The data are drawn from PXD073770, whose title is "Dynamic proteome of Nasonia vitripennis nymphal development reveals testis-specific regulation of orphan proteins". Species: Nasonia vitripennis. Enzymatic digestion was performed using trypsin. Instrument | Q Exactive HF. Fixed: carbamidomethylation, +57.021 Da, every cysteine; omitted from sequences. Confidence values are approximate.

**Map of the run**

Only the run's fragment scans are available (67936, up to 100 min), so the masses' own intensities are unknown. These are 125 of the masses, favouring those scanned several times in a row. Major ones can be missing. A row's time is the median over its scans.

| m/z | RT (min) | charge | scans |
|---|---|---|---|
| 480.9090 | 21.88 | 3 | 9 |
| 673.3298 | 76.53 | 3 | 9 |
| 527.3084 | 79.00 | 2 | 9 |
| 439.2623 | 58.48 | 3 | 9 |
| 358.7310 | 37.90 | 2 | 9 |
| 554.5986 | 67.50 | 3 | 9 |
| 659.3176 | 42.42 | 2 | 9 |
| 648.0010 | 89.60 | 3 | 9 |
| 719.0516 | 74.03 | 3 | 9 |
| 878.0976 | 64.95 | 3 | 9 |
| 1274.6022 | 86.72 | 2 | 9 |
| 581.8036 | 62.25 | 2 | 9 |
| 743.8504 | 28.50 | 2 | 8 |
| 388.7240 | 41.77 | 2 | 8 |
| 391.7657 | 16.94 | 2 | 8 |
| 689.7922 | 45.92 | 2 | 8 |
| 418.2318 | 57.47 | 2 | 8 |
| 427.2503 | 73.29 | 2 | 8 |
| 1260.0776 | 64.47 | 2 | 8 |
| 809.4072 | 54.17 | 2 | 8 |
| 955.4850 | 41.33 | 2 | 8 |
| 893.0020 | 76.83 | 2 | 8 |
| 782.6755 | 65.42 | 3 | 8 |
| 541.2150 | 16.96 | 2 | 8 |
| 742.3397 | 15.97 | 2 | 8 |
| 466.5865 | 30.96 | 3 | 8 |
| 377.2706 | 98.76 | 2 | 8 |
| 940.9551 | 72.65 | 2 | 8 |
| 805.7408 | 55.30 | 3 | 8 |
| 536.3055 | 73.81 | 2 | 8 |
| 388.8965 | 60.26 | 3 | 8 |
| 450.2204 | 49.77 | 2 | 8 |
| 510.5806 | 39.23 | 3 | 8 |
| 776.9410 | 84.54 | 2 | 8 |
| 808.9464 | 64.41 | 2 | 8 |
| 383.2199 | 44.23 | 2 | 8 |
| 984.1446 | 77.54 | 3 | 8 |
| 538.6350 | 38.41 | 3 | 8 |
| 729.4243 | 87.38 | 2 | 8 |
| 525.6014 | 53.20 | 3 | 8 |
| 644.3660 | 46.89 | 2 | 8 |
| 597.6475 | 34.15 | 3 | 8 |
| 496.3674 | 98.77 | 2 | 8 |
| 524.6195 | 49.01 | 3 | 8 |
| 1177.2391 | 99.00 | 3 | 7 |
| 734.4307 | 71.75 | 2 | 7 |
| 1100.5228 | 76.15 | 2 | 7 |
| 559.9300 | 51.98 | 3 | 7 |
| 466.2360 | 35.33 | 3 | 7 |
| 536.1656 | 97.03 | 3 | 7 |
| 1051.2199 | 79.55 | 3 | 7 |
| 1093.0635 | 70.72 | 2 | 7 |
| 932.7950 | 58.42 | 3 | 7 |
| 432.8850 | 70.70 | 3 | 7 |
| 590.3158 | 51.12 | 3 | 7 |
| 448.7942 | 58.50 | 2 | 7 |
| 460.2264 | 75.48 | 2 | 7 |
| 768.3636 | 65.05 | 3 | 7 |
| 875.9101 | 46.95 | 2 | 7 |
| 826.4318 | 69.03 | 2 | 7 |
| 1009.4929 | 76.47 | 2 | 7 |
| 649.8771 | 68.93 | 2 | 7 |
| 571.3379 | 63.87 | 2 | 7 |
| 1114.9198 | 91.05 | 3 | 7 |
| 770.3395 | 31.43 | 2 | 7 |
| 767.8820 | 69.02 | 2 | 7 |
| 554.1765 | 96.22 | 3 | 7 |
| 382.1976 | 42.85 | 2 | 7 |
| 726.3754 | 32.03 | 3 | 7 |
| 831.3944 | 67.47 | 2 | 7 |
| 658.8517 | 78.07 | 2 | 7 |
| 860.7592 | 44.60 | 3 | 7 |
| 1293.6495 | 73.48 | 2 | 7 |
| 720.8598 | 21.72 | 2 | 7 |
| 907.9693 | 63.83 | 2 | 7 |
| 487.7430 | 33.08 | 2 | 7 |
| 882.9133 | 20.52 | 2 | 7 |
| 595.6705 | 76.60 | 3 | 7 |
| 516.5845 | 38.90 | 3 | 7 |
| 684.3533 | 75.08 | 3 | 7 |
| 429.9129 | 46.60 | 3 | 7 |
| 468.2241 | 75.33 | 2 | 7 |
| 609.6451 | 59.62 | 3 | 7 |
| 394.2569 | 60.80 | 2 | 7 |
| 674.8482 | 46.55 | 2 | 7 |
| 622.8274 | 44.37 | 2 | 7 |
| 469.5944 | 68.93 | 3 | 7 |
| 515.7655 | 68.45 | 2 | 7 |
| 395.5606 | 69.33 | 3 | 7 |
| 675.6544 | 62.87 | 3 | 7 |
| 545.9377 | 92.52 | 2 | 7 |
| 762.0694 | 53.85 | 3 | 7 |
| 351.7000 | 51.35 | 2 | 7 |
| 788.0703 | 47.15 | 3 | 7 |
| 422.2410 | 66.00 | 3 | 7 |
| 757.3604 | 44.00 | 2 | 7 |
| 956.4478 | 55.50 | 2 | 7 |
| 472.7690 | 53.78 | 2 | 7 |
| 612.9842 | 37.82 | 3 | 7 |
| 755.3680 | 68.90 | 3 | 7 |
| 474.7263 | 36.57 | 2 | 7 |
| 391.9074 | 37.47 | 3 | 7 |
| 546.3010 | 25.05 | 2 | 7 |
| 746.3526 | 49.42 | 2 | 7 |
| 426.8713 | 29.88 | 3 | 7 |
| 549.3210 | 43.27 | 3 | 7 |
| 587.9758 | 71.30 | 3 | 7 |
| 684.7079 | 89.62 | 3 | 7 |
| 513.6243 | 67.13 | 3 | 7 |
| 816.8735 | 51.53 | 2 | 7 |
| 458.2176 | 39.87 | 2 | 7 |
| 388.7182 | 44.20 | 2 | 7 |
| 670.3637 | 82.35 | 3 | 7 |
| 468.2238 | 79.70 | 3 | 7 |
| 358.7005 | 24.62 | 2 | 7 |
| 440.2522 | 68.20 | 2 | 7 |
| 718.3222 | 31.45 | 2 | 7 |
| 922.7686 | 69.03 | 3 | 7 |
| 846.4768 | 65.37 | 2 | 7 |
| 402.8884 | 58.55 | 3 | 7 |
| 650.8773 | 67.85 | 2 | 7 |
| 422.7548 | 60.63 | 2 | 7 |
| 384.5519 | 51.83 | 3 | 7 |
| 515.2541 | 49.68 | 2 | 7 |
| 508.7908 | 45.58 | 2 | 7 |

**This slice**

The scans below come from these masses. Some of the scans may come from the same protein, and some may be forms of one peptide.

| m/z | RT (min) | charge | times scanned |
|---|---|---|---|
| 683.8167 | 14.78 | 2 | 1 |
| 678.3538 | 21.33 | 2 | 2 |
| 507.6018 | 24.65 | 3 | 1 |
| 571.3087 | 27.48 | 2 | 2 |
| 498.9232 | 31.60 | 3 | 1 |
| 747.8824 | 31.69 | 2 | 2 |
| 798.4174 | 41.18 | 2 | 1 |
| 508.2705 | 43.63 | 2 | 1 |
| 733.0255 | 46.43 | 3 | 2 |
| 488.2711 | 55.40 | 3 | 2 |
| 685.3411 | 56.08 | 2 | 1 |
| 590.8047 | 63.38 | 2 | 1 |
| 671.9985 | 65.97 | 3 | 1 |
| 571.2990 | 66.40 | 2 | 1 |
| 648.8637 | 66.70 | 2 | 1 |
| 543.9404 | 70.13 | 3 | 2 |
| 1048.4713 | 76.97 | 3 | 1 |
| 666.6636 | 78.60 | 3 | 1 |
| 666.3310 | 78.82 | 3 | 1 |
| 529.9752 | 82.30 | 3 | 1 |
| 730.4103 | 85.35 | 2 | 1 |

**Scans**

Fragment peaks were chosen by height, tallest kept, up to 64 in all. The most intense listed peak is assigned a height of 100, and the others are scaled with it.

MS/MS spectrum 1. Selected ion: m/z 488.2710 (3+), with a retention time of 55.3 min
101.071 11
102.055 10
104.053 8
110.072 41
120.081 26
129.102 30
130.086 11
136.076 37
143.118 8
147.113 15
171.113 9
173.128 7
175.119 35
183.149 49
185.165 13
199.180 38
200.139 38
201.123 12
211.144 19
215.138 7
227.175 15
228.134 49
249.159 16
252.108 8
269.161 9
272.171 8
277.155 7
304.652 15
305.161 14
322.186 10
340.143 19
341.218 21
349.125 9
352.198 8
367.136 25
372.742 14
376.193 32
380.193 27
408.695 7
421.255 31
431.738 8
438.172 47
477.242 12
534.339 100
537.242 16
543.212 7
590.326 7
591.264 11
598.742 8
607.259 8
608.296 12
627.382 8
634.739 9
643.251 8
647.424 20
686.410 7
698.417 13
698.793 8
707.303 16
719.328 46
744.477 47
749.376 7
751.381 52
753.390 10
Fragment assignments: 175.119 (y1) | 322.186 (y2) | 421.255 (y3) | 534.339 (y4) | 647.424 (y5) | 744.477 (y6) | 372.742 (y6^2) | 340.143 (b3) | 591.264 (b6) | 719.328 (b7) | 408.695 (b8^2) | 305.161 (y2-17) | 380.193 (internal-PPGQ) | 477.242 (internal-PPGQP) | 590.326 (internal-PPGQPI) | 101.071 (immonium Q) | 104.053 (immonium M) | 110.072 (immonium H) | 120.081 (immonium F)
Candidate peptides:
1. AMHPPGQPIIVFR - firm, 99%

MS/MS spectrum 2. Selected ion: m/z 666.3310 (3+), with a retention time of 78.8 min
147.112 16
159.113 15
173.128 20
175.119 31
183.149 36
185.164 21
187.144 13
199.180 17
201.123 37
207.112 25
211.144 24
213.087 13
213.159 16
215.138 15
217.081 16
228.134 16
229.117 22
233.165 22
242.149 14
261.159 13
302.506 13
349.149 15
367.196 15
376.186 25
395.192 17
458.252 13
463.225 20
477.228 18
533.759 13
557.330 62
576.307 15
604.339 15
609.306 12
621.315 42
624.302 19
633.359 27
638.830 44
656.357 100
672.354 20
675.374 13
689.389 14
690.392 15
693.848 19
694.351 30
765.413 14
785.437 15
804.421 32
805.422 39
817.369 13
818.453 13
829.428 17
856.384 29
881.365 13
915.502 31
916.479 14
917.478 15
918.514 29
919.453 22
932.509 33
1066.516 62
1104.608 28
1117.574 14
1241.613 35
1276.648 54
Fragment assignments: 175.119 (y1) | 604.339 (y5) | 675.374 (y6) | 804.421 (y7) | 919.453 (y8) | 1066.516 (y9) | 533.759 (y9^2) | 1276.648 (y11) | 638.830 (y11^2) | 349.149 (b3) | 693.848 (y12-18^2) | 694.351 (y12-17^2) | 207.112 (a2) | 376.186 (internal-IFD)
Candidate peptides:
1. FSNMLQPIFDEASDKVR - firm, 99%

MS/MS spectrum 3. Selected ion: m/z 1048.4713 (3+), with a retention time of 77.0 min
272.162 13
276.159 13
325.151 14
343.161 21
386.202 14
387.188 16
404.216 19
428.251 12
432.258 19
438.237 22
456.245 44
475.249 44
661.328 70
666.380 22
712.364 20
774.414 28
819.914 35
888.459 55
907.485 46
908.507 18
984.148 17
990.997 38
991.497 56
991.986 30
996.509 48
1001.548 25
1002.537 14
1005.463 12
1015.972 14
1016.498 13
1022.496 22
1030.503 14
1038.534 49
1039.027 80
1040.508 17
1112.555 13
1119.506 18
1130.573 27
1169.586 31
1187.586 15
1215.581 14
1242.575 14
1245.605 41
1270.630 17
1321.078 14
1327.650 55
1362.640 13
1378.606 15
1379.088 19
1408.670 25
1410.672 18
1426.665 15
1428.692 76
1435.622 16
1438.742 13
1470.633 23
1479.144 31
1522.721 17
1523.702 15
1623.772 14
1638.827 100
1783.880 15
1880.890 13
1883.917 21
Fragment assignments: 276.159 (y2) | 404.216 (y3) | 475.249 (y4) | 661.328 (y5) | 774.414 (y6) | 888.459 (y7) | 1001.548 (y8) | 1130.573 (y9) | 1245.605 (y10) | 1408.670 (y11) | 1522.721 (y12) | 1623.772 (y13) | 1880.890 (y16) | 1321.078 (y22^2) | 1378.606 (y23^2) | 1435.622 (y24^2) | 1479.144 (y25^2) | 272.162 (b3) | 386.202 (b4) | 387.188 (y3-17) | 1112.555 (y9-18) | 1470.633 (y25-17^2)
Candidate peptides:
1. ALSNDDDETYHGSLTNYDELNIWAQEK at M+2 - firm, 99%

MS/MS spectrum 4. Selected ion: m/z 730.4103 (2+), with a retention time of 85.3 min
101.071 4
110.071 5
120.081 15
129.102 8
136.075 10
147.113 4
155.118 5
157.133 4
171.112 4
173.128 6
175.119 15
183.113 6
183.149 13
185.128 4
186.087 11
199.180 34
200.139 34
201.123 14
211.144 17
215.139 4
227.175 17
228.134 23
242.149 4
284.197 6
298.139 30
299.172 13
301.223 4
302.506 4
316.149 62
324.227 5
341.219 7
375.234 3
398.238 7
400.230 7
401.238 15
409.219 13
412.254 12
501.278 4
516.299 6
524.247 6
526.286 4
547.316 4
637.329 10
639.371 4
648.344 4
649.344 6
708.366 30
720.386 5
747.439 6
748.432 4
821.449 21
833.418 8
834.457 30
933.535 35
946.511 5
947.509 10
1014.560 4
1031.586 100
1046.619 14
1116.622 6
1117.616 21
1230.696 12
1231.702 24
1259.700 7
Fragment assignments: 175.119 (y1) | 409.219 (y3) | 524.247 (y4) | 637.329 (y5) | 708.366 (y6) | 821.449 (y7) | 1031.586 (y9) | 516.299 (y9^2) | 1259.700 (y11) | 201.123 (b2) | 316.149 (b3) | 526.286 (b5) | 639.371 (b6) | 1014.560 (y9-17) | 183.113 (b2-18) | 298.139 (b3-18) | 173.128 (a2) | 157.133 (internal-IA-28) | 183.149 (internal-LP-28) | 185.128 (internal-IA) | 211.144 (internal-LP) | 324.227 (internal-LPL) | 120.081 (immonium F)
Candidate peptides:
1. LSDLPLIAIDSFR - firm, 99%
Probable second peptide in the scan: LIGQIVSSITASLR [z=2] - 227.175 (b2) | 284.197 (b3) | 375.234 (y3) | 412.254 (b4) | 547.316 (y5) | 747.439 (y7) | 933.535 (y9) | 1046.619 (y10) | 1231.702 (y12)

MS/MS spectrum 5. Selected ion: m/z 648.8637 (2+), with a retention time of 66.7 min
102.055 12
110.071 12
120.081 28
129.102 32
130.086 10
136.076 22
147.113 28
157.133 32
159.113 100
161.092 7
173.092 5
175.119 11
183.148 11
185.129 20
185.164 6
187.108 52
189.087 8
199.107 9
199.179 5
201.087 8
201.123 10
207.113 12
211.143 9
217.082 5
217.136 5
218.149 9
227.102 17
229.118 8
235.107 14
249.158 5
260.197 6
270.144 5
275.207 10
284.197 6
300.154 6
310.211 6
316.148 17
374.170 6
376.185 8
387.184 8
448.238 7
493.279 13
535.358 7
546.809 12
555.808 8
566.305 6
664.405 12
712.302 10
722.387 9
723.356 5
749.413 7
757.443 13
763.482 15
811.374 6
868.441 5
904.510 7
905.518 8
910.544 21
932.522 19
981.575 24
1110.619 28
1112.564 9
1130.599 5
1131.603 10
Fragment assignments: 147.113 (y1) | 275.207 (y2) | 535.358 (y4) | 664.405 (y5) | 763.482 (y6) | 910.544 (y7) | 981.575 (y8) | 1110.619 (y9) | 555.808 (y9^2) | 187.108 (b2) | 316.148 (b3) | 387.184 (b4) | 129.102 (y1-18) | 130.086 (y1-17) | 546.809 (y9-18^2) | 159.113 (a2) | 173.092 (internal-EA-28) | 201.087 (internal-EA) | 201.123 (internal-VE-28) | 229.118 (internal-VE) | 300.154 (internal-VEA) | 376.185 (internal-FVE) | 102.055 (immonium E) | 120.081 (immonium F)
Candidate peptides:
1. SVEAFVEFIKK - firm, 99%
Probable second peptide in the scan: GHM(ox)IQEVPEFPLVVSDK [z=3] - 448.238 (y4) | 712.302 (b6) | 757.443 (y7) | 811.374 (b7) | 904.510 (y8)

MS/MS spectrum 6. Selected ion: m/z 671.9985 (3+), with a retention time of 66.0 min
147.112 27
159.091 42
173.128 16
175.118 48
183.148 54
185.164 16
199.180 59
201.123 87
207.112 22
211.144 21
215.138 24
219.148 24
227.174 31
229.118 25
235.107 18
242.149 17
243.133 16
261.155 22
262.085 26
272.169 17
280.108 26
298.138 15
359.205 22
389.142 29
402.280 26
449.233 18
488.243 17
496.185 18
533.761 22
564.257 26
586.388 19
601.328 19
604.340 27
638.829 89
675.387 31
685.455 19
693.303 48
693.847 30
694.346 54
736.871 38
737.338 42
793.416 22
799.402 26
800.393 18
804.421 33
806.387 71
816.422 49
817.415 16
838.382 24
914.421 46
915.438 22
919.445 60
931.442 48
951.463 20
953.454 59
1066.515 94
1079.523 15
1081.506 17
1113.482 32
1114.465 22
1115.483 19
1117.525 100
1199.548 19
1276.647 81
Fragment assignments: 175.118 (y1) | 402.280 (y3) | 604.340 (y5) | 804.421 (y7) | 919.445 (y8) | 1066.515 (y9) | 533.761 (y9^2) | 1276.647 (y11) | 638.829 (y11^2) | 235.107 (b2) | 496.185 (b4) | 693.847 (y12-18^2) | 694.346 (y12-17^2) | 207.112 (a2)
Candidate peptides:
1. FSNM(ox)LQPIFDEASDKVR at M+1 - firm, 98%

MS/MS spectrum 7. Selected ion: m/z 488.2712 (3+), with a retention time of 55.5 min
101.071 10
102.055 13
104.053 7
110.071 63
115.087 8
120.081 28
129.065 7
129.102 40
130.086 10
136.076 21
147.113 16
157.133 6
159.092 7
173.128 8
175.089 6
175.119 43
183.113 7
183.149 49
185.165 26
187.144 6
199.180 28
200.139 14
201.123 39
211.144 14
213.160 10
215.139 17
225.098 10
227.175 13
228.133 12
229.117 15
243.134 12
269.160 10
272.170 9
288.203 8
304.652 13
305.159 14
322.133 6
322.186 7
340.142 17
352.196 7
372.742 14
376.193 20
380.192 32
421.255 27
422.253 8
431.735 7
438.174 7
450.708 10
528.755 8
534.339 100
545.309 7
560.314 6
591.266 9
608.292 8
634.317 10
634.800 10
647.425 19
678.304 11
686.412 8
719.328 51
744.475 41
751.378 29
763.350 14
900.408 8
Same precursor as scan 1 and at about the same time. Recurring here: scan 1's b7, y1, y2, y3, y4, y5, y6 and y6^2.
Fragment assignments: 175.119 (y1) | 322.186 (y2) | 421.255 (y3) | 534.339 (y4) | 647.425 (y5) | 744.475 (y6) | 372.742 (y6^2) | 340.142 (b3) | 591.266 (b6) | 719.328 (b7) | 305.159 (y2-17) | 322.133 (b3-18) | 175.089 (a2) | 183.149 (internal-PI-28) | 185.165 (internal-IV-28) | 199.180 (internal-II-28) | 211.144 (internal-PI) | 213.160 (internal-IV) | 227.175 (internal-II) | 380.192 (internal-PPGQ) | 101.071 (immonium Q) | 104.053 (immonium M) | 110.071 (immonium H) | 120.081 (immonium F)
Candidate peptides:
1. AMHPPGQPIIVFR - firm, 99%

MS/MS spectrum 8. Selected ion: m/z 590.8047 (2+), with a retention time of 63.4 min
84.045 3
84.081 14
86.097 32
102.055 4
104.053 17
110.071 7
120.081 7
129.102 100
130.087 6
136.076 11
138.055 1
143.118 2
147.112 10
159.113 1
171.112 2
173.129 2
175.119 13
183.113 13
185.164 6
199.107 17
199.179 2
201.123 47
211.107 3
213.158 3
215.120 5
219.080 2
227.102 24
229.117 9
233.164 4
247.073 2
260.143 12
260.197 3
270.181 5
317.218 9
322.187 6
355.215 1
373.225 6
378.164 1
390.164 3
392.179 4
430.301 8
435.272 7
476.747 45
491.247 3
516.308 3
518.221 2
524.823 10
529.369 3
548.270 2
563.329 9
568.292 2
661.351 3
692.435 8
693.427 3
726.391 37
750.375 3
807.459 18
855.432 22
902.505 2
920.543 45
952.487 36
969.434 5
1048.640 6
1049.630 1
Fragment assignments: 175.119 (y1) | 322.187 (y2) | 435.272 (y3) | 563.329 (y4) | 726.391 (y5) | 855.432 (y6) | 952.487 (y7) | 476.747 (y7^2) | 229.117 (b2) | 211.107 (b2-18) | 102.055 (a1) | 201.123 (a2) | 199.107 (internal-PE-28) | 227.102 (internal-PE) | 390.164 (internal-PEY) | 518.221 (internal-PEYQ) | 84.045 (immonium E-18) | 86.097 (immonium L/I) | 120.081 (immonium F) | 136.076 (immonium Y)
Candidate peptides:
1. EVPEYQLFR - firm, 99%
Probable second peptide in the scan: MKLDYVLGLK [z=2] - 147.112 (y1) | 260.143 (b2) | 260.197 (y2) | 317.218 (y3) | 373.225 (b3) | 430.301 (y4) | 529.369 (y5) | 692.435 (y6) | 807.459 (y7) | 920.543 (y8) | 1048.640 (y9)

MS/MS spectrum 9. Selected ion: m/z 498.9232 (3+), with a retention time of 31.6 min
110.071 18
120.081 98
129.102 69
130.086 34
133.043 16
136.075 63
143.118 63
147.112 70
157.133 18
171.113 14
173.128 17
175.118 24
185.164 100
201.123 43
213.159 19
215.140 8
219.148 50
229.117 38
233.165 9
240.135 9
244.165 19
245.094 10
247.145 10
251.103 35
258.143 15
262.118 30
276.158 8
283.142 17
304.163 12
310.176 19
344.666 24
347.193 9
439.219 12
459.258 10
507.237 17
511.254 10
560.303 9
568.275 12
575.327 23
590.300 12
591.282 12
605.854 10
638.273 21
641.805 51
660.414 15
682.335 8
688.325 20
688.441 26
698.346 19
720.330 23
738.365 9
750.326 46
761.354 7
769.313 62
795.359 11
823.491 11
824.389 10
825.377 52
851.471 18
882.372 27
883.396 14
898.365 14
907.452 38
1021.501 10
Fragment assignments: 147.112 (y1) | 276.158 (y2) | 439.219 (y3) | 682.335 (y5) | 907.452 (y7) | 1021.501 (y8) | 511.254 (y8^2) | 568.275 (y9^2) | 641.805 (y10^2) | 698.346 (y11^2) | 213.159 (b2) | 129.102 (y1-18) | 130.086 (y1-17) | 258.143 (y2-18) | 185.164 (a2) | 120.081 (immonium F) | 136.075 (immonium Y)
Candidate peptides:
1. VIFNNPQKDYEK - firm, 99%

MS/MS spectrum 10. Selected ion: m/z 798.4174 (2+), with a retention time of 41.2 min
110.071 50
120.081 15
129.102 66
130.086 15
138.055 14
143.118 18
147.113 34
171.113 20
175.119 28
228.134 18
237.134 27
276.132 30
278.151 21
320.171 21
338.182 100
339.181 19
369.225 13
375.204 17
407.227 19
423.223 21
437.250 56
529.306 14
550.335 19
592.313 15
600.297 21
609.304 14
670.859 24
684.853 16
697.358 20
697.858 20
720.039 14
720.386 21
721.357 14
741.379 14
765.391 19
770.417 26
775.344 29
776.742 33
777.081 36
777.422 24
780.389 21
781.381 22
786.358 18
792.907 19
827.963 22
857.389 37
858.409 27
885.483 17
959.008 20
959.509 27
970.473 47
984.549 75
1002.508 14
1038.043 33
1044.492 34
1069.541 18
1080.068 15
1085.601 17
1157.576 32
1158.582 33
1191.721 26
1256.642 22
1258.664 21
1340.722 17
Fragment assignments: 147.113 (y1) | 278.151 (y2) | 592.313 (y5) | 721.357 (y6) | 858.409 (y7) | 1044.492 (y8) | 1157.576 (y9) | 1256.642 (y10) | 697.358 (y11^2) | 338.182 (b3) | 437.250 (b4) | 550.335 (b5) | 1002.508 (b8) | 609.304 (b10^2) | 129.102 (y1-18) | 130.086 (y1-17) | 320.171 (b3-18) | 600.297 (b10-18^2) | 110.071 (immonium H) | 697.858 (y11^2 isotope) | 1158.582 (y9 isotope)
Candidate peptides:
1. SLHVIWHESQVMK at M+2 - firm, 99%

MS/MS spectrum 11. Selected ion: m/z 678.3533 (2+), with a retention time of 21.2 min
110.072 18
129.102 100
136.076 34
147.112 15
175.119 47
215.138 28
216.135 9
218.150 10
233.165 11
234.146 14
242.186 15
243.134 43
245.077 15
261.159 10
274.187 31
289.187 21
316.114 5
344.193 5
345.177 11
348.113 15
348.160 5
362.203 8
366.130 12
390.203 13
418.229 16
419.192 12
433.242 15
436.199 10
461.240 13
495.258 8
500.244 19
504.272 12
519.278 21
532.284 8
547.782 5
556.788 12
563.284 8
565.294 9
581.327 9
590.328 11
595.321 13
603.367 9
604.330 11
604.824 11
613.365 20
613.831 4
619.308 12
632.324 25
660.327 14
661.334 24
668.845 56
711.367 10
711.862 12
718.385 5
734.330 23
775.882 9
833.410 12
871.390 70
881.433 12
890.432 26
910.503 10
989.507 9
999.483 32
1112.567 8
Fragment assignments: 619.308 (y5) | 734.330 (y6) | 871.390 (y7) | 436.199 (y7^2) | 999.483 (y8) | 500.244 (y8^2) | 1112.567 (y9) | 556.788 (y9^2) | 243.134 (b2) | 504.272 (b8^2) | 547.782 (b9^2) | 604.330 (b10^2) | 604.824 (y10-17^2) | 603.367 (b5-18) | 718.385 (b6-18) | 989.507 (b8-18) | 495.258 (b8-18^2) | 595.321 (b10-18^2) | 215.138 (a2) | 668.845 (precursor-18^2) | 110.072 (immonium H)
Candidate peptides:
1. ELIKHDRDSIE at M+1 - firm, 99%

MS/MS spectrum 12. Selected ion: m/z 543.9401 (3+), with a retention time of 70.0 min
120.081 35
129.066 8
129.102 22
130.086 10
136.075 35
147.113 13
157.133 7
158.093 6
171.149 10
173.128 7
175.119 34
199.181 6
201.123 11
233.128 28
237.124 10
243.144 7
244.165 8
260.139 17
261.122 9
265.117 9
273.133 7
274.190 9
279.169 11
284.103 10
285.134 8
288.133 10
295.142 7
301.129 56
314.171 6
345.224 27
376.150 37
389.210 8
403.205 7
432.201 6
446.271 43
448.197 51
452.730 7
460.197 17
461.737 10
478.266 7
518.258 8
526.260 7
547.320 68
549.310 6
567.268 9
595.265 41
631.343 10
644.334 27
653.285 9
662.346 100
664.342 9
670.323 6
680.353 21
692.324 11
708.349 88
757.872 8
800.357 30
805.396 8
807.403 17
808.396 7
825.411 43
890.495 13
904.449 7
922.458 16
Fragment assignments: 175.119 (y1) | 274.190 (y2) | 345.224 (y3) | 446.271 (y4) | 547.320 (y5) | 662.346 (y6) | 825.411 (y7) | 922.458 (y8) | 461.737 (y8^2) | 301.129 (b2) | 448.197 (b3) | 595.265 (b4) | 708.349 (b5) | 805.396 (b6) | 403.205 (b6^2) | 158.093 (y1-17) | 644.334 (y6-18) | 807.403 (y7-18) | 904.449 (y8-18) | 452.730 (y8-18^2) | 273.133 (a2) | 567.268 (a4) | 680.353 (a5) | 233.128 (internal-PY-28) | 261.122 (internal-PY) | 285.134 (internal-HF) | 295.142 (internal-FF) | 376.150 (internal-PYD) | 432.201 (internal-HFF) | 120.081 (immonium F) | 136.075 (immonium Y)
Candidate peptides:
1. YHFFLPYDTTAVR - firm, 99%

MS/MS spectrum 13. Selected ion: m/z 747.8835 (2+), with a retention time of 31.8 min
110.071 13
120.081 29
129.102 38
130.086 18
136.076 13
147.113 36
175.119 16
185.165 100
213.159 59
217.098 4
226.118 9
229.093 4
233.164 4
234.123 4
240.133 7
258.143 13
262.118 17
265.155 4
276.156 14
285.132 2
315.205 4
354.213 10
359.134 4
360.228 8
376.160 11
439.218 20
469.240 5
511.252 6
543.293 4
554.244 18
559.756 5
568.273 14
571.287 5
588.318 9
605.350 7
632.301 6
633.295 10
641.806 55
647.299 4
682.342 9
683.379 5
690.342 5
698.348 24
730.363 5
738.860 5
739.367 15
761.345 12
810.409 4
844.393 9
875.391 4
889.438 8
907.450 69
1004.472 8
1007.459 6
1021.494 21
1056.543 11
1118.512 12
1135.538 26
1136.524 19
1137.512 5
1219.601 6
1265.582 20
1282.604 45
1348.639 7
Same neutral mass as scan 9, at another charge and at about the same time. The peaks in common include scan 9's y3, y5, y7, y8, y8^2, y9^2, y10^2 and y11^2.
Fragment assignments: 147.113 (y1) | 276.156 (y2) | 439.218 (y3) | 554.244 (y4) | 682.342 (y5) | 907.450 (y7) | 1021.494 (y8) | 511.252 (y8^2) | 1135.538 (y9) | 568.273 (y9^2) | 1282.604 (y10) | 641.806 (y10^2) | 698.348 (y11^2) | 213.159 (b2) | 360.228 (b3) | 588.318 (b5) | 1056.543 (b9) | 1219.601 (b10) | 129.102 (y1-18) | 130.086 (y1-17) | 258.143 (y2-18) | 889.438 (y7-18) | 1004.472 (y8-17) | 1118.512 (y9-17) | 559.756 (y9-17^2) | 1265.582 (y10-17) | 633.295 (y10-17^2) | 571.287 (b5-17) | 185.165 (a2) | 739.367 (precursor-17^2) | 226.118 (internal-PQ) | 229.093 (internal-NN) | 234.123 (internal-FN-28) | 262.118 (internal-FN) | 354.213 (internal-PQK) | 376.160 (internal-FNN) | 469.240 (internal-PQKD) | 632.301 (internal-PQKDY) | 761.345 (internal-PQKDYE) | 120.081 (immonium F) | 136.076 (immonium Y)
Candidate peptides:
1. VIFNNPQKDYEK - firm, 99%

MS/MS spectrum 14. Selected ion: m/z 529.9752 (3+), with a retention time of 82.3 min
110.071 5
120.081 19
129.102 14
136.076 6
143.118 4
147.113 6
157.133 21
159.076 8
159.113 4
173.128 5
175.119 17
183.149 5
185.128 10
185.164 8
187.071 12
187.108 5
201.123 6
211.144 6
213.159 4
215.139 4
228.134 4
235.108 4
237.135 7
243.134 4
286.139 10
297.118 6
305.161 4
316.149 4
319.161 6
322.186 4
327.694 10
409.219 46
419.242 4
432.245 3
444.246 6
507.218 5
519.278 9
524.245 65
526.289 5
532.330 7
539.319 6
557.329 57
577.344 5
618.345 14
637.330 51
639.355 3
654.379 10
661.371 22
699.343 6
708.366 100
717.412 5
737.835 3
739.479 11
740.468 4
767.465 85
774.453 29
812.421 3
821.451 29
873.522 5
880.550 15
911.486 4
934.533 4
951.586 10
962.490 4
Compared with scan 4, the neutral mass is about 128.10 Da heavier. Shared peaks include that scan's y1, y3, y4, y5, y6 and y7. Shifted by that mass: scan 4's b3 to 444.246 (b4 here), b5 to 654.379 (b6 here), b6 to 767.465 (b7 here).
Fragment assignments: 175.119 (y1) | 322.186 (y2) | 409.219 (y3) | 524.245 (y4) | 637.330 (y5) | 708.366 (y6) | 821.451 (y7) | 934.533 (y8) | 444.246 (b4) | 557.329 (b5) | 654.379 (b6) | 327.694 (b6^2) | 767.465 (b7) | 880.550 (b8) | 951.586 (b9) | 305.161 (y2-17) | 507.218 (y4-17) | 539.319 (b5-18) | 157.133 (internal-IA-28) | 173.128 (internal-LS-28) | 183.149 (internal-LP-28) | 185.128 (internal-IA) | 201.123 (internal-LS) | 211.144 (internal-LP) | 235.108 (internal-SF) | 316.149 (internal-LSD) | 120.081 (immonium F)
Candidate peptides:
1. KLSDLPLIAIDSFR - firm, 99%
Probable second peptide in the scan: DAVIELIMR [z=2] - 187.071 (b2) | 286.139 (b3) | 419.242 (y3) | 532.330 (y4) | 661.371 (y5) | 774.453 (y6) | 873.522 (y7)

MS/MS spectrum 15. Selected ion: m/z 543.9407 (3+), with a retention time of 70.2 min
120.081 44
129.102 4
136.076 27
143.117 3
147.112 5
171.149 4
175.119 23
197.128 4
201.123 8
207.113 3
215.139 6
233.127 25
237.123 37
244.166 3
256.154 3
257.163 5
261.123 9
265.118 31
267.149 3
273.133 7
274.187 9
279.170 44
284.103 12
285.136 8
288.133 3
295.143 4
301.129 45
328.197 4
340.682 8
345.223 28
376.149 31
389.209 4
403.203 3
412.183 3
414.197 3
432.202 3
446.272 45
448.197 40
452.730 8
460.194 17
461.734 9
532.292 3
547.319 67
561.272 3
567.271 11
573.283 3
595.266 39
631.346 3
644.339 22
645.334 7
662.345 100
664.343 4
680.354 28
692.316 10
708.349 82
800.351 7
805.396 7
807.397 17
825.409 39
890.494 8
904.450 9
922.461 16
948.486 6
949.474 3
Same precursor as scan 12 and at about the same time. Recurring here: that scan's y2, y3, y4, y5, y6, y7, y8 and y8^2.
Fragment assignments: 175.119 (y1) | 274.187 (y2) | 345.223 (y3) | 446.272 (y4) | 547.319 (y5) | 662.345 (y6) | 825.409 (y7) | 922.461 (y8) | 461.734 (y8^2) | 301.129 (b2) | 448.197 (b3) | 595.266 (b4) | 708.349 (b5) | 805.396 (b6) | 403.203 (b6^2) | 257.163 (y2-17) | 328.197 (y3-17) | 644.339 (y6-18) | 807.397 (y7-18) | 904.450 (y8-18) | 452.730 (y8-18^2) | 273.133 (a2) | 567.271 (a4) | 680.354 (a5) | 233.127 (internal-PY-28) | 261.123 (internal-PY) | 267.149 (internal-FF-28) | 285.136 (internal-HF) | 295.143 (internal-FF) | 376.149 (internal-PYD) | 432.202 (internal-HFF) | 120.081 (immonium F) | 136.076 (immonium Y)
Candidate peptides:
1. YHFFLPYDTTAVR - firm, 99%

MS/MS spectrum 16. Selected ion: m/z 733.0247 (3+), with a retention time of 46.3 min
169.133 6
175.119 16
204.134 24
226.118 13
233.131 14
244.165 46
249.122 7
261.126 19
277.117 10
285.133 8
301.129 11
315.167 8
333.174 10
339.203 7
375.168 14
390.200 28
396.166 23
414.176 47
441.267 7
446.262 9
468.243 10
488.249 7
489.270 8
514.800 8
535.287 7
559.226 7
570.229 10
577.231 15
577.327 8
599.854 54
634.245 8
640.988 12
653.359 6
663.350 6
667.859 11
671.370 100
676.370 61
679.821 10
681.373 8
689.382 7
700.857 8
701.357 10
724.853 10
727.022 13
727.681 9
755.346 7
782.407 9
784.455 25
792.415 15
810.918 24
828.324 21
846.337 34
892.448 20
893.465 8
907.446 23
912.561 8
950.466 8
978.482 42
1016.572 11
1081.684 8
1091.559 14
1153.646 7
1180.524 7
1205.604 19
Fragment assignments: 204.134 (y2) | 333.174 (y3) | 446.262 (y4) | 671.370 (y6) | 784.455 (y7) | 676.370 (y12^2) | 782.407 (y14^2) | 810.918 (y15^2) | 892.448 (y16^2) | 640.988 (y17^3) | 277.117 (b2) | 414.176 (b3) | 577.231 (b4) | 846.337 (b7) | 315.167 (y3-18) | 653.359 (y6-18) | 667.859 (y12-17^2) | 396.166 (b3-18) | 559.226 (b4-18) | 828.324 (b7-18) | 755.346 (b13-17^2) | 249.122 (a2) | 727.022 (precursor-18^3) | 226.118 (internal-PQ) | 285.133 (internal-FH) | 301.129 (internal-HY) | 339.203 (internal-IPQ) | 468.243 (internal-PQLE)
Candidate peptides:
1. EFHYGPDPNNNKIPQLEGK - firm, 99%

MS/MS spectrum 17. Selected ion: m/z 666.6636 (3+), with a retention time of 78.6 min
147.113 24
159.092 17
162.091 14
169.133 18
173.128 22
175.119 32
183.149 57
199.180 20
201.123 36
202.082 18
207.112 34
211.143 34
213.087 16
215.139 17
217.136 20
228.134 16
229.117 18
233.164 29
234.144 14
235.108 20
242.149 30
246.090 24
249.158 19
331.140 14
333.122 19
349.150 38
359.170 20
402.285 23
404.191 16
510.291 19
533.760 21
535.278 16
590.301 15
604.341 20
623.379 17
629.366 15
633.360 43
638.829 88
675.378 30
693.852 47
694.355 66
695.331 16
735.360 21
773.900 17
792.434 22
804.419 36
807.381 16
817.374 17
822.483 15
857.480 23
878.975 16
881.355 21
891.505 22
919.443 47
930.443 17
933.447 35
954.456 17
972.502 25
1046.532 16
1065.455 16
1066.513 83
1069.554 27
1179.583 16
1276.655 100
Fragment assignments: 175.119 (y1) | 402.285 (y3) | 604.341 (y5) | 675.378 (y6) | 804.419 (y7) | 919.443 (y8) | 1066.513 (y9) | 533.760 (y9^2) | 590.301 (y10^2) | 1276.655 (y11) | 638.829 (y11^2) | 235.108 (b2) | 349.150 (b3) | 693.852 (y12-18^2) | 331.140 (b3-18) | 207.112 (a2) | 183.149 (internal-PI-28) | 202.082 (internal-SN) | 211.143 (internal-PI) | 242.149 (internal-LQ) | 246.090 (internal-NM) | 333.122 (internal-SNM) | 694.355 (y12-18^2 isotope)
Candidate peptides:
1. FSNMLQPIFDEASDKVR at M+1 - good, 95%

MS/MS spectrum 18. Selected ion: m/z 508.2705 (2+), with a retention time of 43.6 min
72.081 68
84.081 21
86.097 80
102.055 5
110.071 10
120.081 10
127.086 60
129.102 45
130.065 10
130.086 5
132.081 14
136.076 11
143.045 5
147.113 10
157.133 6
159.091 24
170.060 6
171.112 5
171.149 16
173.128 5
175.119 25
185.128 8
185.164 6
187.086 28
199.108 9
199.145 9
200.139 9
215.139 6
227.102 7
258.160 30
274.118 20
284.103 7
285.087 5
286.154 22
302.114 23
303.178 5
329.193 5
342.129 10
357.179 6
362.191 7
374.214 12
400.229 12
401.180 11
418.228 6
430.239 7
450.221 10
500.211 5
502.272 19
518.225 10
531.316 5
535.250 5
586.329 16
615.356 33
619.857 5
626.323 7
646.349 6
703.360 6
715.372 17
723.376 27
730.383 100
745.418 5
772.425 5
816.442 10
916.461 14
Fragment assignments: 175.119 (y1) | 303.178 (y2) | 374.214 (y3) | 502.272 (y4) | 615.356 (y5) | 730.383 (y6) | 916.461 (y7) | 286.154 (b2) | 401.180 (b3) | 357.179 (y6-17^2) | 450.221 (y7-17^2) | 258.160 (a2) | 72.081 (immonium V) | 86.097 (immonium L/I) | 159.091 (immonium W)
Candidate peptides:
1. VWDLQAQR - firm, 99%
Probable second peptide in the scan: DWEGVTPGR [z=2] - 302.114 (b2) | 329.193 (y3) | 430.239 (y4) | 586.329 (y6) | 715.372 (y7)

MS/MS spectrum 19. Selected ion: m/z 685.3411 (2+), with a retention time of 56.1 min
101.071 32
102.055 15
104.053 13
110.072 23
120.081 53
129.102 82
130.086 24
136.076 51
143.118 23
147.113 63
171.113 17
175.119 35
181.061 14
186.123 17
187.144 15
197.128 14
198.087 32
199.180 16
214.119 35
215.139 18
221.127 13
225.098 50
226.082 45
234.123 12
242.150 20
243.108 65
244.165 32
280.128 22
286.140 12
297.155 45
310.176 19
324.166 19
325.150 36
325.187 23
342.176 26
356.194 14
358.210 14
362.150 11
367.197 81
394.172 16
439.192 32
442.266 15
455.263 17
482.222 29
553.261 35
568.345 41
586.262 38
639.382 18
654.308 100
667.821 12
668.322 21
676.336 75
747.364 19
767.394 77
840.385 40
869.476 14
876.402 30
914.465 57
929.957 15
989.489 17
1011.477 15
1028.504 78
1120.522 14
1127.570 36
Fragment assignments: 147.113 (y1) | 310.176 (y2) | 367.197 (y3) | 482.222 (y4) | 553.261 (y5) | 654.308 (y6) | 767.394 (y7) | 914.465 (y8) | 1028.504 (y9) | 1127.570 (y10) | 243.108 (b2) | 342.176 (b3) | 129.102 (y1-18) | 130.086 (y1-17) | 1011.477 (y9-17) | 225.098 (b2-18) | 226.082 (b2-17) | 324.166 (b3-18) | 325.150 (b3-17) | 439.192 (b4-17) | 586.262 (b5-17) | 101.071 (a1) | 676.336 (precursor-18^2) | 186.123 (internal-NV-28) | 187.144 (internal-LT-28) | 197.128 (internal-LT-18) | 214.119 (internal-NV) | 215.139 (internal-LT) | 120.081 (immonium F) | 136.076 (immonium Y)
Candidate peptides:
1. QNVNFLTADGYK - firm, 99%

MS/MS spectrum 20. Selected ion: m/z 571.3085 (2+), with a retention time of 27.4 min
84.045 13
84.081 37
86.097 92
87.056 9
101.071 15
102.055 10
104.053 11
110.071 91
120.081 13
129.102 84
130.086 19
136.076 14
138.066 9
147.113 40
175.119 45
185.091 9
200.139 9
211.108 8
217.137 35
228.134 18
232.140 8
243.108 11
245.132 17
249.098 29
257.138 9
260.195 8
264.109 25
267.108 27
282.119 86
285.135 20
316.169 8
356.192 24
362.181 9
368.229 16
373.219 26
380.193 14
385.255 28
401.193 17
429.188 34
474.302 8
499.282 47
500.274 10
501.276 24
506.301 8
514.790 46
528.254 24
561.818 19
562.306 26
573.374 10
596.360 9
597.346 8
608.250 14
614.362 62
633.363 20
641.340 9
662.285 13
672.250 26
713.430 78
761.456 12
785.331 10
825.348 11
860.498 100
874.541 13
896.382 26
Fragment assignments: 175.119 (y1) | 373.219 (y3) | 501.276 (y4) | 614.362 (y5) | 713.430 (y6) | 860.498 (y7) | 499.282 (y8^2) | 282.119 (b3) | 429.188 (b4) | 528.254 (b5) | 641.340 (b6) | 356.192 (y3-17) | 264.109 (b3-18) | 401.193 (a4) | 562.306 (precursor-18^2) | 257.138 (internal-HF-28) | 285.135 (internal-HF) | 84.045 (immonium Q-17) | 86.097 (immonium L/I) | 101.071 (immonium Q) | 110.071 (immonium H) | 120.081 (immonium F)
Candidate peptides:
1. SGHFVIQPTR - firm, 99%

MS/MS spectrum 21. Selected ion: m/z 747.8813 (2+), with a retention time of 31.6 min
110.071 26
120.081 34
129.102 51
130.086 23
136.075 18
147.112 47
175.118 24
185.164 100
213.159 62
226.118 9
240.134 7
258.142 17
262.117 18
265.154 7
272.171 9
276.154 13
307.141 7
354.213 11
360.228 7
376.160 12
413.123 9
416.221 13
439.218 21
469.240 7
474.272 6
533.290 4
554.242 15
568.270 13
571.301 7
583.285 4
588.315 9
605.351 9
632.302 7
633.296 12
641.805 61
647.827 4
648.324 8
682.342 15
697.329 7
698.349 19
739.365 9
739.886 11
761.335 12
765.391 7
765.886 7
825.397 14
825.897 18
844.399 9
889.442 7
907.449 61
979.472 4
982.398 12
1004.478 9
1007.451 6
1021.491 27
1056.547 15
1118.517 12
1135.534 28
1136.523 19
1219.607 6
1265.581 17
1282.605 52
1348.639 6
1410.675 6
The same neutral mass as scan 9, at another charge and at about the same time. Shared peaks include scan 9's y2, y3, y5, y7, y8, y9^2, y10^2 and y11^2.
Fragment assignments: 147.112 (y1) | 276.154 (y2) | 439.218 (y3) | 554.242 (y4) | 682.342 (y5) | 907.449 (y7) | 1021.491 (y8) | 1135.534 (y9) | 568.270 (y9^2) | 1282.605 (y10) | 641.805 (y10^2) | 698.349 (y11^2) | 213.159 (b2) | 360.228 (b3) | 474.272 (b4) | 588.315 (b5) | 1056.547 (b9) | 1219.607 (b10) | 1348.639 (b11) | 129.102 (y1-18) | 130.086 (y1-17) | 258.142 (y2-18) | 889.442 (y7-18) | 1004.478 (y8-17) | 1118.517 (y9-17) | 1265.581 (y10-17) | 633.296 (y10-17^2) | 185.164 (a2) | 739.365 (precursor-17^2) | 226.118 (internal-PQ) | 262.117 (internal-FN) | 354.213 (internal-PQK) | 376.160 (internal-FNN) | 469.240 (internal-PQKD) | 632.302 (internal-PQKDY) | 120.081 (immonium F) | 136.075 (immonium Y)
Candidate peptides:
1. VIFNNPQKDYEK - firm, 99%

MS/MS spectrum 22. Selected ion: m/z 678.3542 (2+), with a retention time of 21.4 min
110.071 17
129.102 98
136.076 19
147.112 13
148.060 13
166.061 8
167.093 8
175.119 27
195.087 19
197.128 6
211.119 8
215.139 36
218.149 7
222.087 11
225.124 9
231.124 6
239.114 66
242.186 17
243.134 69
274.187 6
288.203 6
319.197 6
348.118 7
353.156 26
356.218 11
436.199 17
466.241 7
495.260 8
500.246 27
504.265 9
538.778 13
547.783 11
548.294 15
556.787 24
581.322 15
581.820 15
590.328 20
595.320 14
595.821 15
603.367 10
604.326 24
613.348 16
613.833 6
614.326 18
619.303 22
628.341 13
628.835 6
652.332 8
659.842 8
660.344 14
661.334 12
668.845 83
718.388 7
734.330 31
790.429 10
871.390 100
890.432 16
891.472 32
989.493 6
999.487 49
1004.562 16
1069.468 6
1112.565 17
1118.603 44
Fragment assignments: 148.060 (y1) | 619.303 (y5) | 734.330 (y6) | 871.390 (y7) | 436.199 (y7^2) | 999.487 (y8) | 500.246 (y8^2) | 1112.565 (y9) | 556.787 (y9^2) | 243.134 (b2) | 356.218 (b3) | 504.265 (b8^2) | 547.783 (b9^2) | 604.326 (b10^2) | 225.124 (b2-18) | 603.367 (b5-18) | 718.388 (b6-18) | 495.260 (b8-18^2) | 538.778 (b9-18^2) | 595.320 (b10-18^2) | 215.139 (a2) | 668.845 (precursor-18^2) | 242.186 (internal-IK) | 110.071 (immonium H) | 595.821 (b10-18^2 isotope)
Candidate peptides:
1. ELIKHDRDSIE at M+1 - firm, 99%

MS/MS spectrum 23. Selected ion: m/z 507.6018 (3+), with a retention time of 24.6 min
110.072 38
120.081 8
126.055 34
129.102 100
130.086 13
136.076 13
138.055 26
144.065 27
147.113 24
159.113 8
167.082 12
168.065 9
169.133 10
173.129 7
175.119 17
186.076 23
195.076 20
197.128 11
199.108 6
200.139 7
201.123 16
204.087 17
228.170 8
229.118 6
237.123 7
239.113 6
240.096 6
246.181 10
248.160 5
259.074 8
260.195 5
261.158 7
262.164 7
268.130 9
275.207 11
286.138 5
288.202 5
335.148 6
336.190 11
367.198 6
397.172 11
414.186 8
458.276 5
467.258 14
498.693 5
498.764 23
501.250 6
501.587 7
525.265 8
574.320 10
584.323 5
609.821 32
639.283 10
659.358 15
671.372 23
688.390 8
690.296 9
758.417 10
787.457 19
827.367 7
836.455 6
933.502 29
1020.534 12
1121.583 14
Fragment assignments: 147.113 (y1) | 275.207 (y2) | 262.164 (y4^2) | 836.455 (y7) | 933.502 (y8) | 467.258 (y8^2) | 1020.534 (y9) | 1121.583 (y10) | 609.821 (y11^2) | 197.128 (b2) | 129.102 (y1-18) | 130.086 (y1-17) | 367.198 (b4-18) | 169.133 (a2) | 138.055 (HexNAc fragment oxonium) | 144.065 (HexNAc fragment oxonium) | 168.065 (HexNAc-2H2O oxonium) | 186.076 (HexNAc-H2O oxonium) | 204.087 (HexNAc oxonium) | 659.358 (Y0^2) | 268.130 (internal-PTS-18) | 286.138 (internal-PTS) | 120.081 (immonium F)
Candidate peptides:
1. VPTSPPESTFKK with O-linked sugar of composition HexNAc1 (+203.079 Da); the site is not settled - good, 90%

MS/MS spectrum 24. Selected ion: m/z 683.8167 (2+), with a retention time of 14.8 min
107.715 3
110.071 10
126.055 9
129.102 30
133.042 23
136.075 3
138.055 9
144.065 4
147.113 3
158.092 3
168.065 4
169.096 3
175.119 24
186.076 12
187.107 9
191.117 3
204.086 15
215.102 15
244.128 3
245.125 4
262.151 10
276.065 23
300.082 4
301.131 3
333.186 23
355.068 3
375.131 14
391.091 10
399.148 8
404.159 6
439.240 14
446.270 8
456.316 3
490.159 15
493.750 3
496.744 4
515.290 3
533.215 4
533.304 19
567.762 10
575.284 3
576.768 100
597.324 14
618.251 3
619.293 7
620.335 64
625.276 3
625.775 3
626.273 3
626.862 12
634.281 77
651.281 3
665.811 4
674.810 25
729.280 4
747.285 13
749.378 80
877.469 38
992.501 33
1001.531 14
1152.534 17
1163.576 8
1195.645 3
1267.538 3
Fragment assignments: 175.119 (y1) | 262.151 (y2) | 333.186 (y3) | 446.270 (y4) | 533.304 (y5) | 620.335 (y6) | 749.378 (y7) | 877.469 (y8) | 439.240 (y8^2) | 992.501 (y9) | 496.744 (y9^2) | 1152.534 (y10) | 576.768 (y10^2) | 1267.538 (y11) | 634.281 (y11^2) | 215.102 (b2) | 375.131 (b3) | 490.159 (b4) | 618.251 (b5) | 747.285 (b6) | 158.092 (y1-17) | 245.125 (y2-17) | 515.290 (y5-18) | 567.762 (y10-18^2) | 625.276 (y11-18^2) | 625.775 (y11-17^2) | 729.280 (b6-18) | 187.107 (a2) | 674.810 (precursor-18^2) | 244.128 (internal-DK) | 276.065 (internal-DC) | 391.091 (internal-DCD) | 404.159 (internal-CDK) | 133.042 (immonium C(cam)) | 626.273 (y11-17^2 isotope)
Candidate peptides:
1. VDCDKESSIASR - firm, 99%

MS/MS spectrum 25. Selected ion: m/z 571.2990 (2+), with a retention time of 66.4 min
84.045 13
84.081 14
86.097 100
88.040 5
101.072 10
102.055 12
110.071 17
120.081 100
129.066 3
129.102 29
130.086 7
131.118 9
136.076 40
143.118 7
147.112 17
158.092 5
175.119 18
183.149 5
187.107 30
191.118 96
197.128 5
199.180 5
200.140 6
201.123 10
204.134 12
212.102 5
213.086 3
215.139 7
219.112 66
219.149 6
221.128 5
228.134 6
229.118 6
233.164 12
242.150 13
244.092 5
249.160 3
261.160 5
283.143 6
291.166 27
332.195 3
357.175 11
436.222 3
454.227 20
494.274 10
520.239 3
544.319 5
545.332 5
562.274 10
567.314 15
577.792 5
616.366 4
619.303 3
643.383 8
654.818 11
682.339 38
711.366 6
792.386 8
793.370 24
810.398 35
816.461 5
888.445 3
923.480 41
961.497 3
Fragment assignments: 147.112 (y1) | 204.134 (y2) | 291.166 (y3) | 454.227 (y4) | 567.314 (y5) | 682.339 (y6) | 810.398 (y7) | 923.480 (y8) | 219.112 (b2) | 332.195 (b3) | 129.102 (y1-18) | 130.086 (y1-17) | 187.107 (y2-17) | 436.222 (y4-18) | 792.386 (y7-18) | 793.370 (y7-17) | 191.118 (a2) | 201.123 (internal-DL-28) | 229.118 (internal-DL) | 233.164 (internal-FL-28) | 242.150 (internal-LQ) | 244.092 (internal-QD) | 261.160 (internal-FL) | 357.175 (internal-LQD) | 520.239 (internal-QDLY) | 84.045 (immonium Q-17) | 84.081 (immonium K-17) | 86.097 (immonium L/I) | 88.040 (immonium D) | 101.072 (immonium Q) | 120.081 (immonium F) | 136.076 (immonium Y)
Candidate peptides:
1. AFLQDLYSGK - firm, 99%

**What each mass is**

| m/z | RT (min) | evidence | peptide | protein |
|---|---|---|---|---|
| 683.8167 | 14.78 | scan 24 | VDCDKESSIASR | Thioredoxin domain-containing protein (A0A7M7QUW7) |
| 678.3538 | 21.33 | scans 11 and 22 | ELIKHDRDSIE at M+1 | NADH dehydrogenase [ubiquinone] 1 beta subcomplex subunit 5, mitochondrial (A0A7M6UFS4) |
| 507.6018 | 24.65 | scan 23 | VPTSPPESTFKK + O-linked sugar of composition HexNAc1 (+203.079 Da) (site open) | Thioredoxin domain-containing protein (A0A7M7QUW7) |
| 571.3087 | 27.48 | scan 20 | SGHFVIQPTR | NADH dehydrogenase [ubiquinone] 1 beta subcomplex subunit 5, mitochondrial (A0A7M6UFS4) |
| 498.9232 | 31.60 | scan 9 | VIFNNPQKDYEK | NADH dehydrogenase [ubiquinone] 1 beta subcomplex subunit 5, mitochondrial (A0A7M6UFS4) |
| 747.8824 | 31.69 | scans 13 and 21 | VIFNNPQKDYEK | NADH dehydrogenase [ubiquinone] 1 beta subcomplex subunit 5, mitochondrial (A0A7M6UFS4) |
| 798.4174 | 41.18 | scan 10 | SLHVIWHESQVMK at M+2 | NADH dehydrogenase [ubiquinone] 1 beta subcomplex subunit 5, mitochondrial (A0A7M6UFS4) |
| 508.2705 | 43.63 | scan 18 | VWDLQAQR | NADH dehydrogenase [ubiquinone] 1 beta subcomplex subunit 5, mitochondrial (A0A7M6UFS4) |
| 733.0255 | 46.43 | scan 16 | EFHYGPDPNNNKIPQLEGK | Thioredoxin domain-containing protein (A0A7M7QUW7) |
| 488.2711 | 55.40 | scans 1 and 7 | AMHPPGQPIIVFR | Thioredoxin domain-containing protein (A0A7M7QUW7) |
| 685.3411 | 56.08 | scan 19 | QNVNFLTADGYK | Thioredoxin domain-containing protein (A0A7M7QUW7) |
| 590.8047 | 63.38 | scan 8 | EVPEYQLFR | Thioredoxin domain-containing protein (A0A7M7QUW7) |
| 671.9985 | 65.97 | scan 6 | FSNM(ox)LQPIFDEASDKVR at M+1 | Thioredoxin domain-containing protein (A0A7M7QUW7) |
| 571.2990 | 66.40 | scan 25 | AFLQDLYSGK | Thioredoxin domain-containing protein (A0A7M7QUW7) |
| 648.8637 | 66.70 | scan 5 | SVEAFVEFIKK | Thioredoxin domain-containing protein (A0A7M7QUW7) |
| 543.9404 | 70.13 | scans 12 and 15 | YHFFLPYDTTAVR | NADH dehydrogenase [ubiquinone] 1 beta subcomplex subunit 5, mitochondrial (A0A7M6UFS4) |
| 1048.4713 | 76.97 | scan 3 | ALSNDDDETYHGSLTNYDELNIWAQEK at M+2 | Thioredoxin domain-containing protein (A0A7M7QUW7) |
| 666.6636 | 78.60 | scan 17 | FSNMLQPIFDEASDKVR at M+1 | Thioredoxin domain-containing protein (A0A7M7QUW7) |
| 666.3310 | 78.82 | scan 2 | FSNMLQPIFDEASDKVR | Thioredoxin domain-containing protein (A0A7M7QUW7) |
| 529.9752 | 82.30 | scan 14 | KLSDLPLIAIDSFR | Thioredoxin domain-containing protein (A0A7M7QUW7) |
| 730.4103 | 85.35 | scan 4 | LSDLPLIAIDSFR | Thioredoxin domain-containing protein (A0A7M7QUW7) |

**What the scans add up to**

- Scans 1, 2, 3, 4, 5, 6, 7, 8, 14, 16, 17, 19, 23, 24 and 25: 12 peptides of Thioredoxin domain-containing protein (A0A7M7QUW7). These scans cover residues 63-79, 93-104, 131-141, 174-182, 204-216, 220-246, 298-309, 320-333, 352-361 and 365-395 of its 410 residues.
- Scans 9, 10, 11, 12, 13, 15, 18, 20, 21 and 22: 6 peptides of NADH dehydrogenase [ubiquinone] 1 beta subcomplex subunit 5, mitochondrial (100120964, A0A7M6UFS4). These scans cover residues 41-50, 113-137, 145-152, 157-169 and 173-183 of its 183 residues.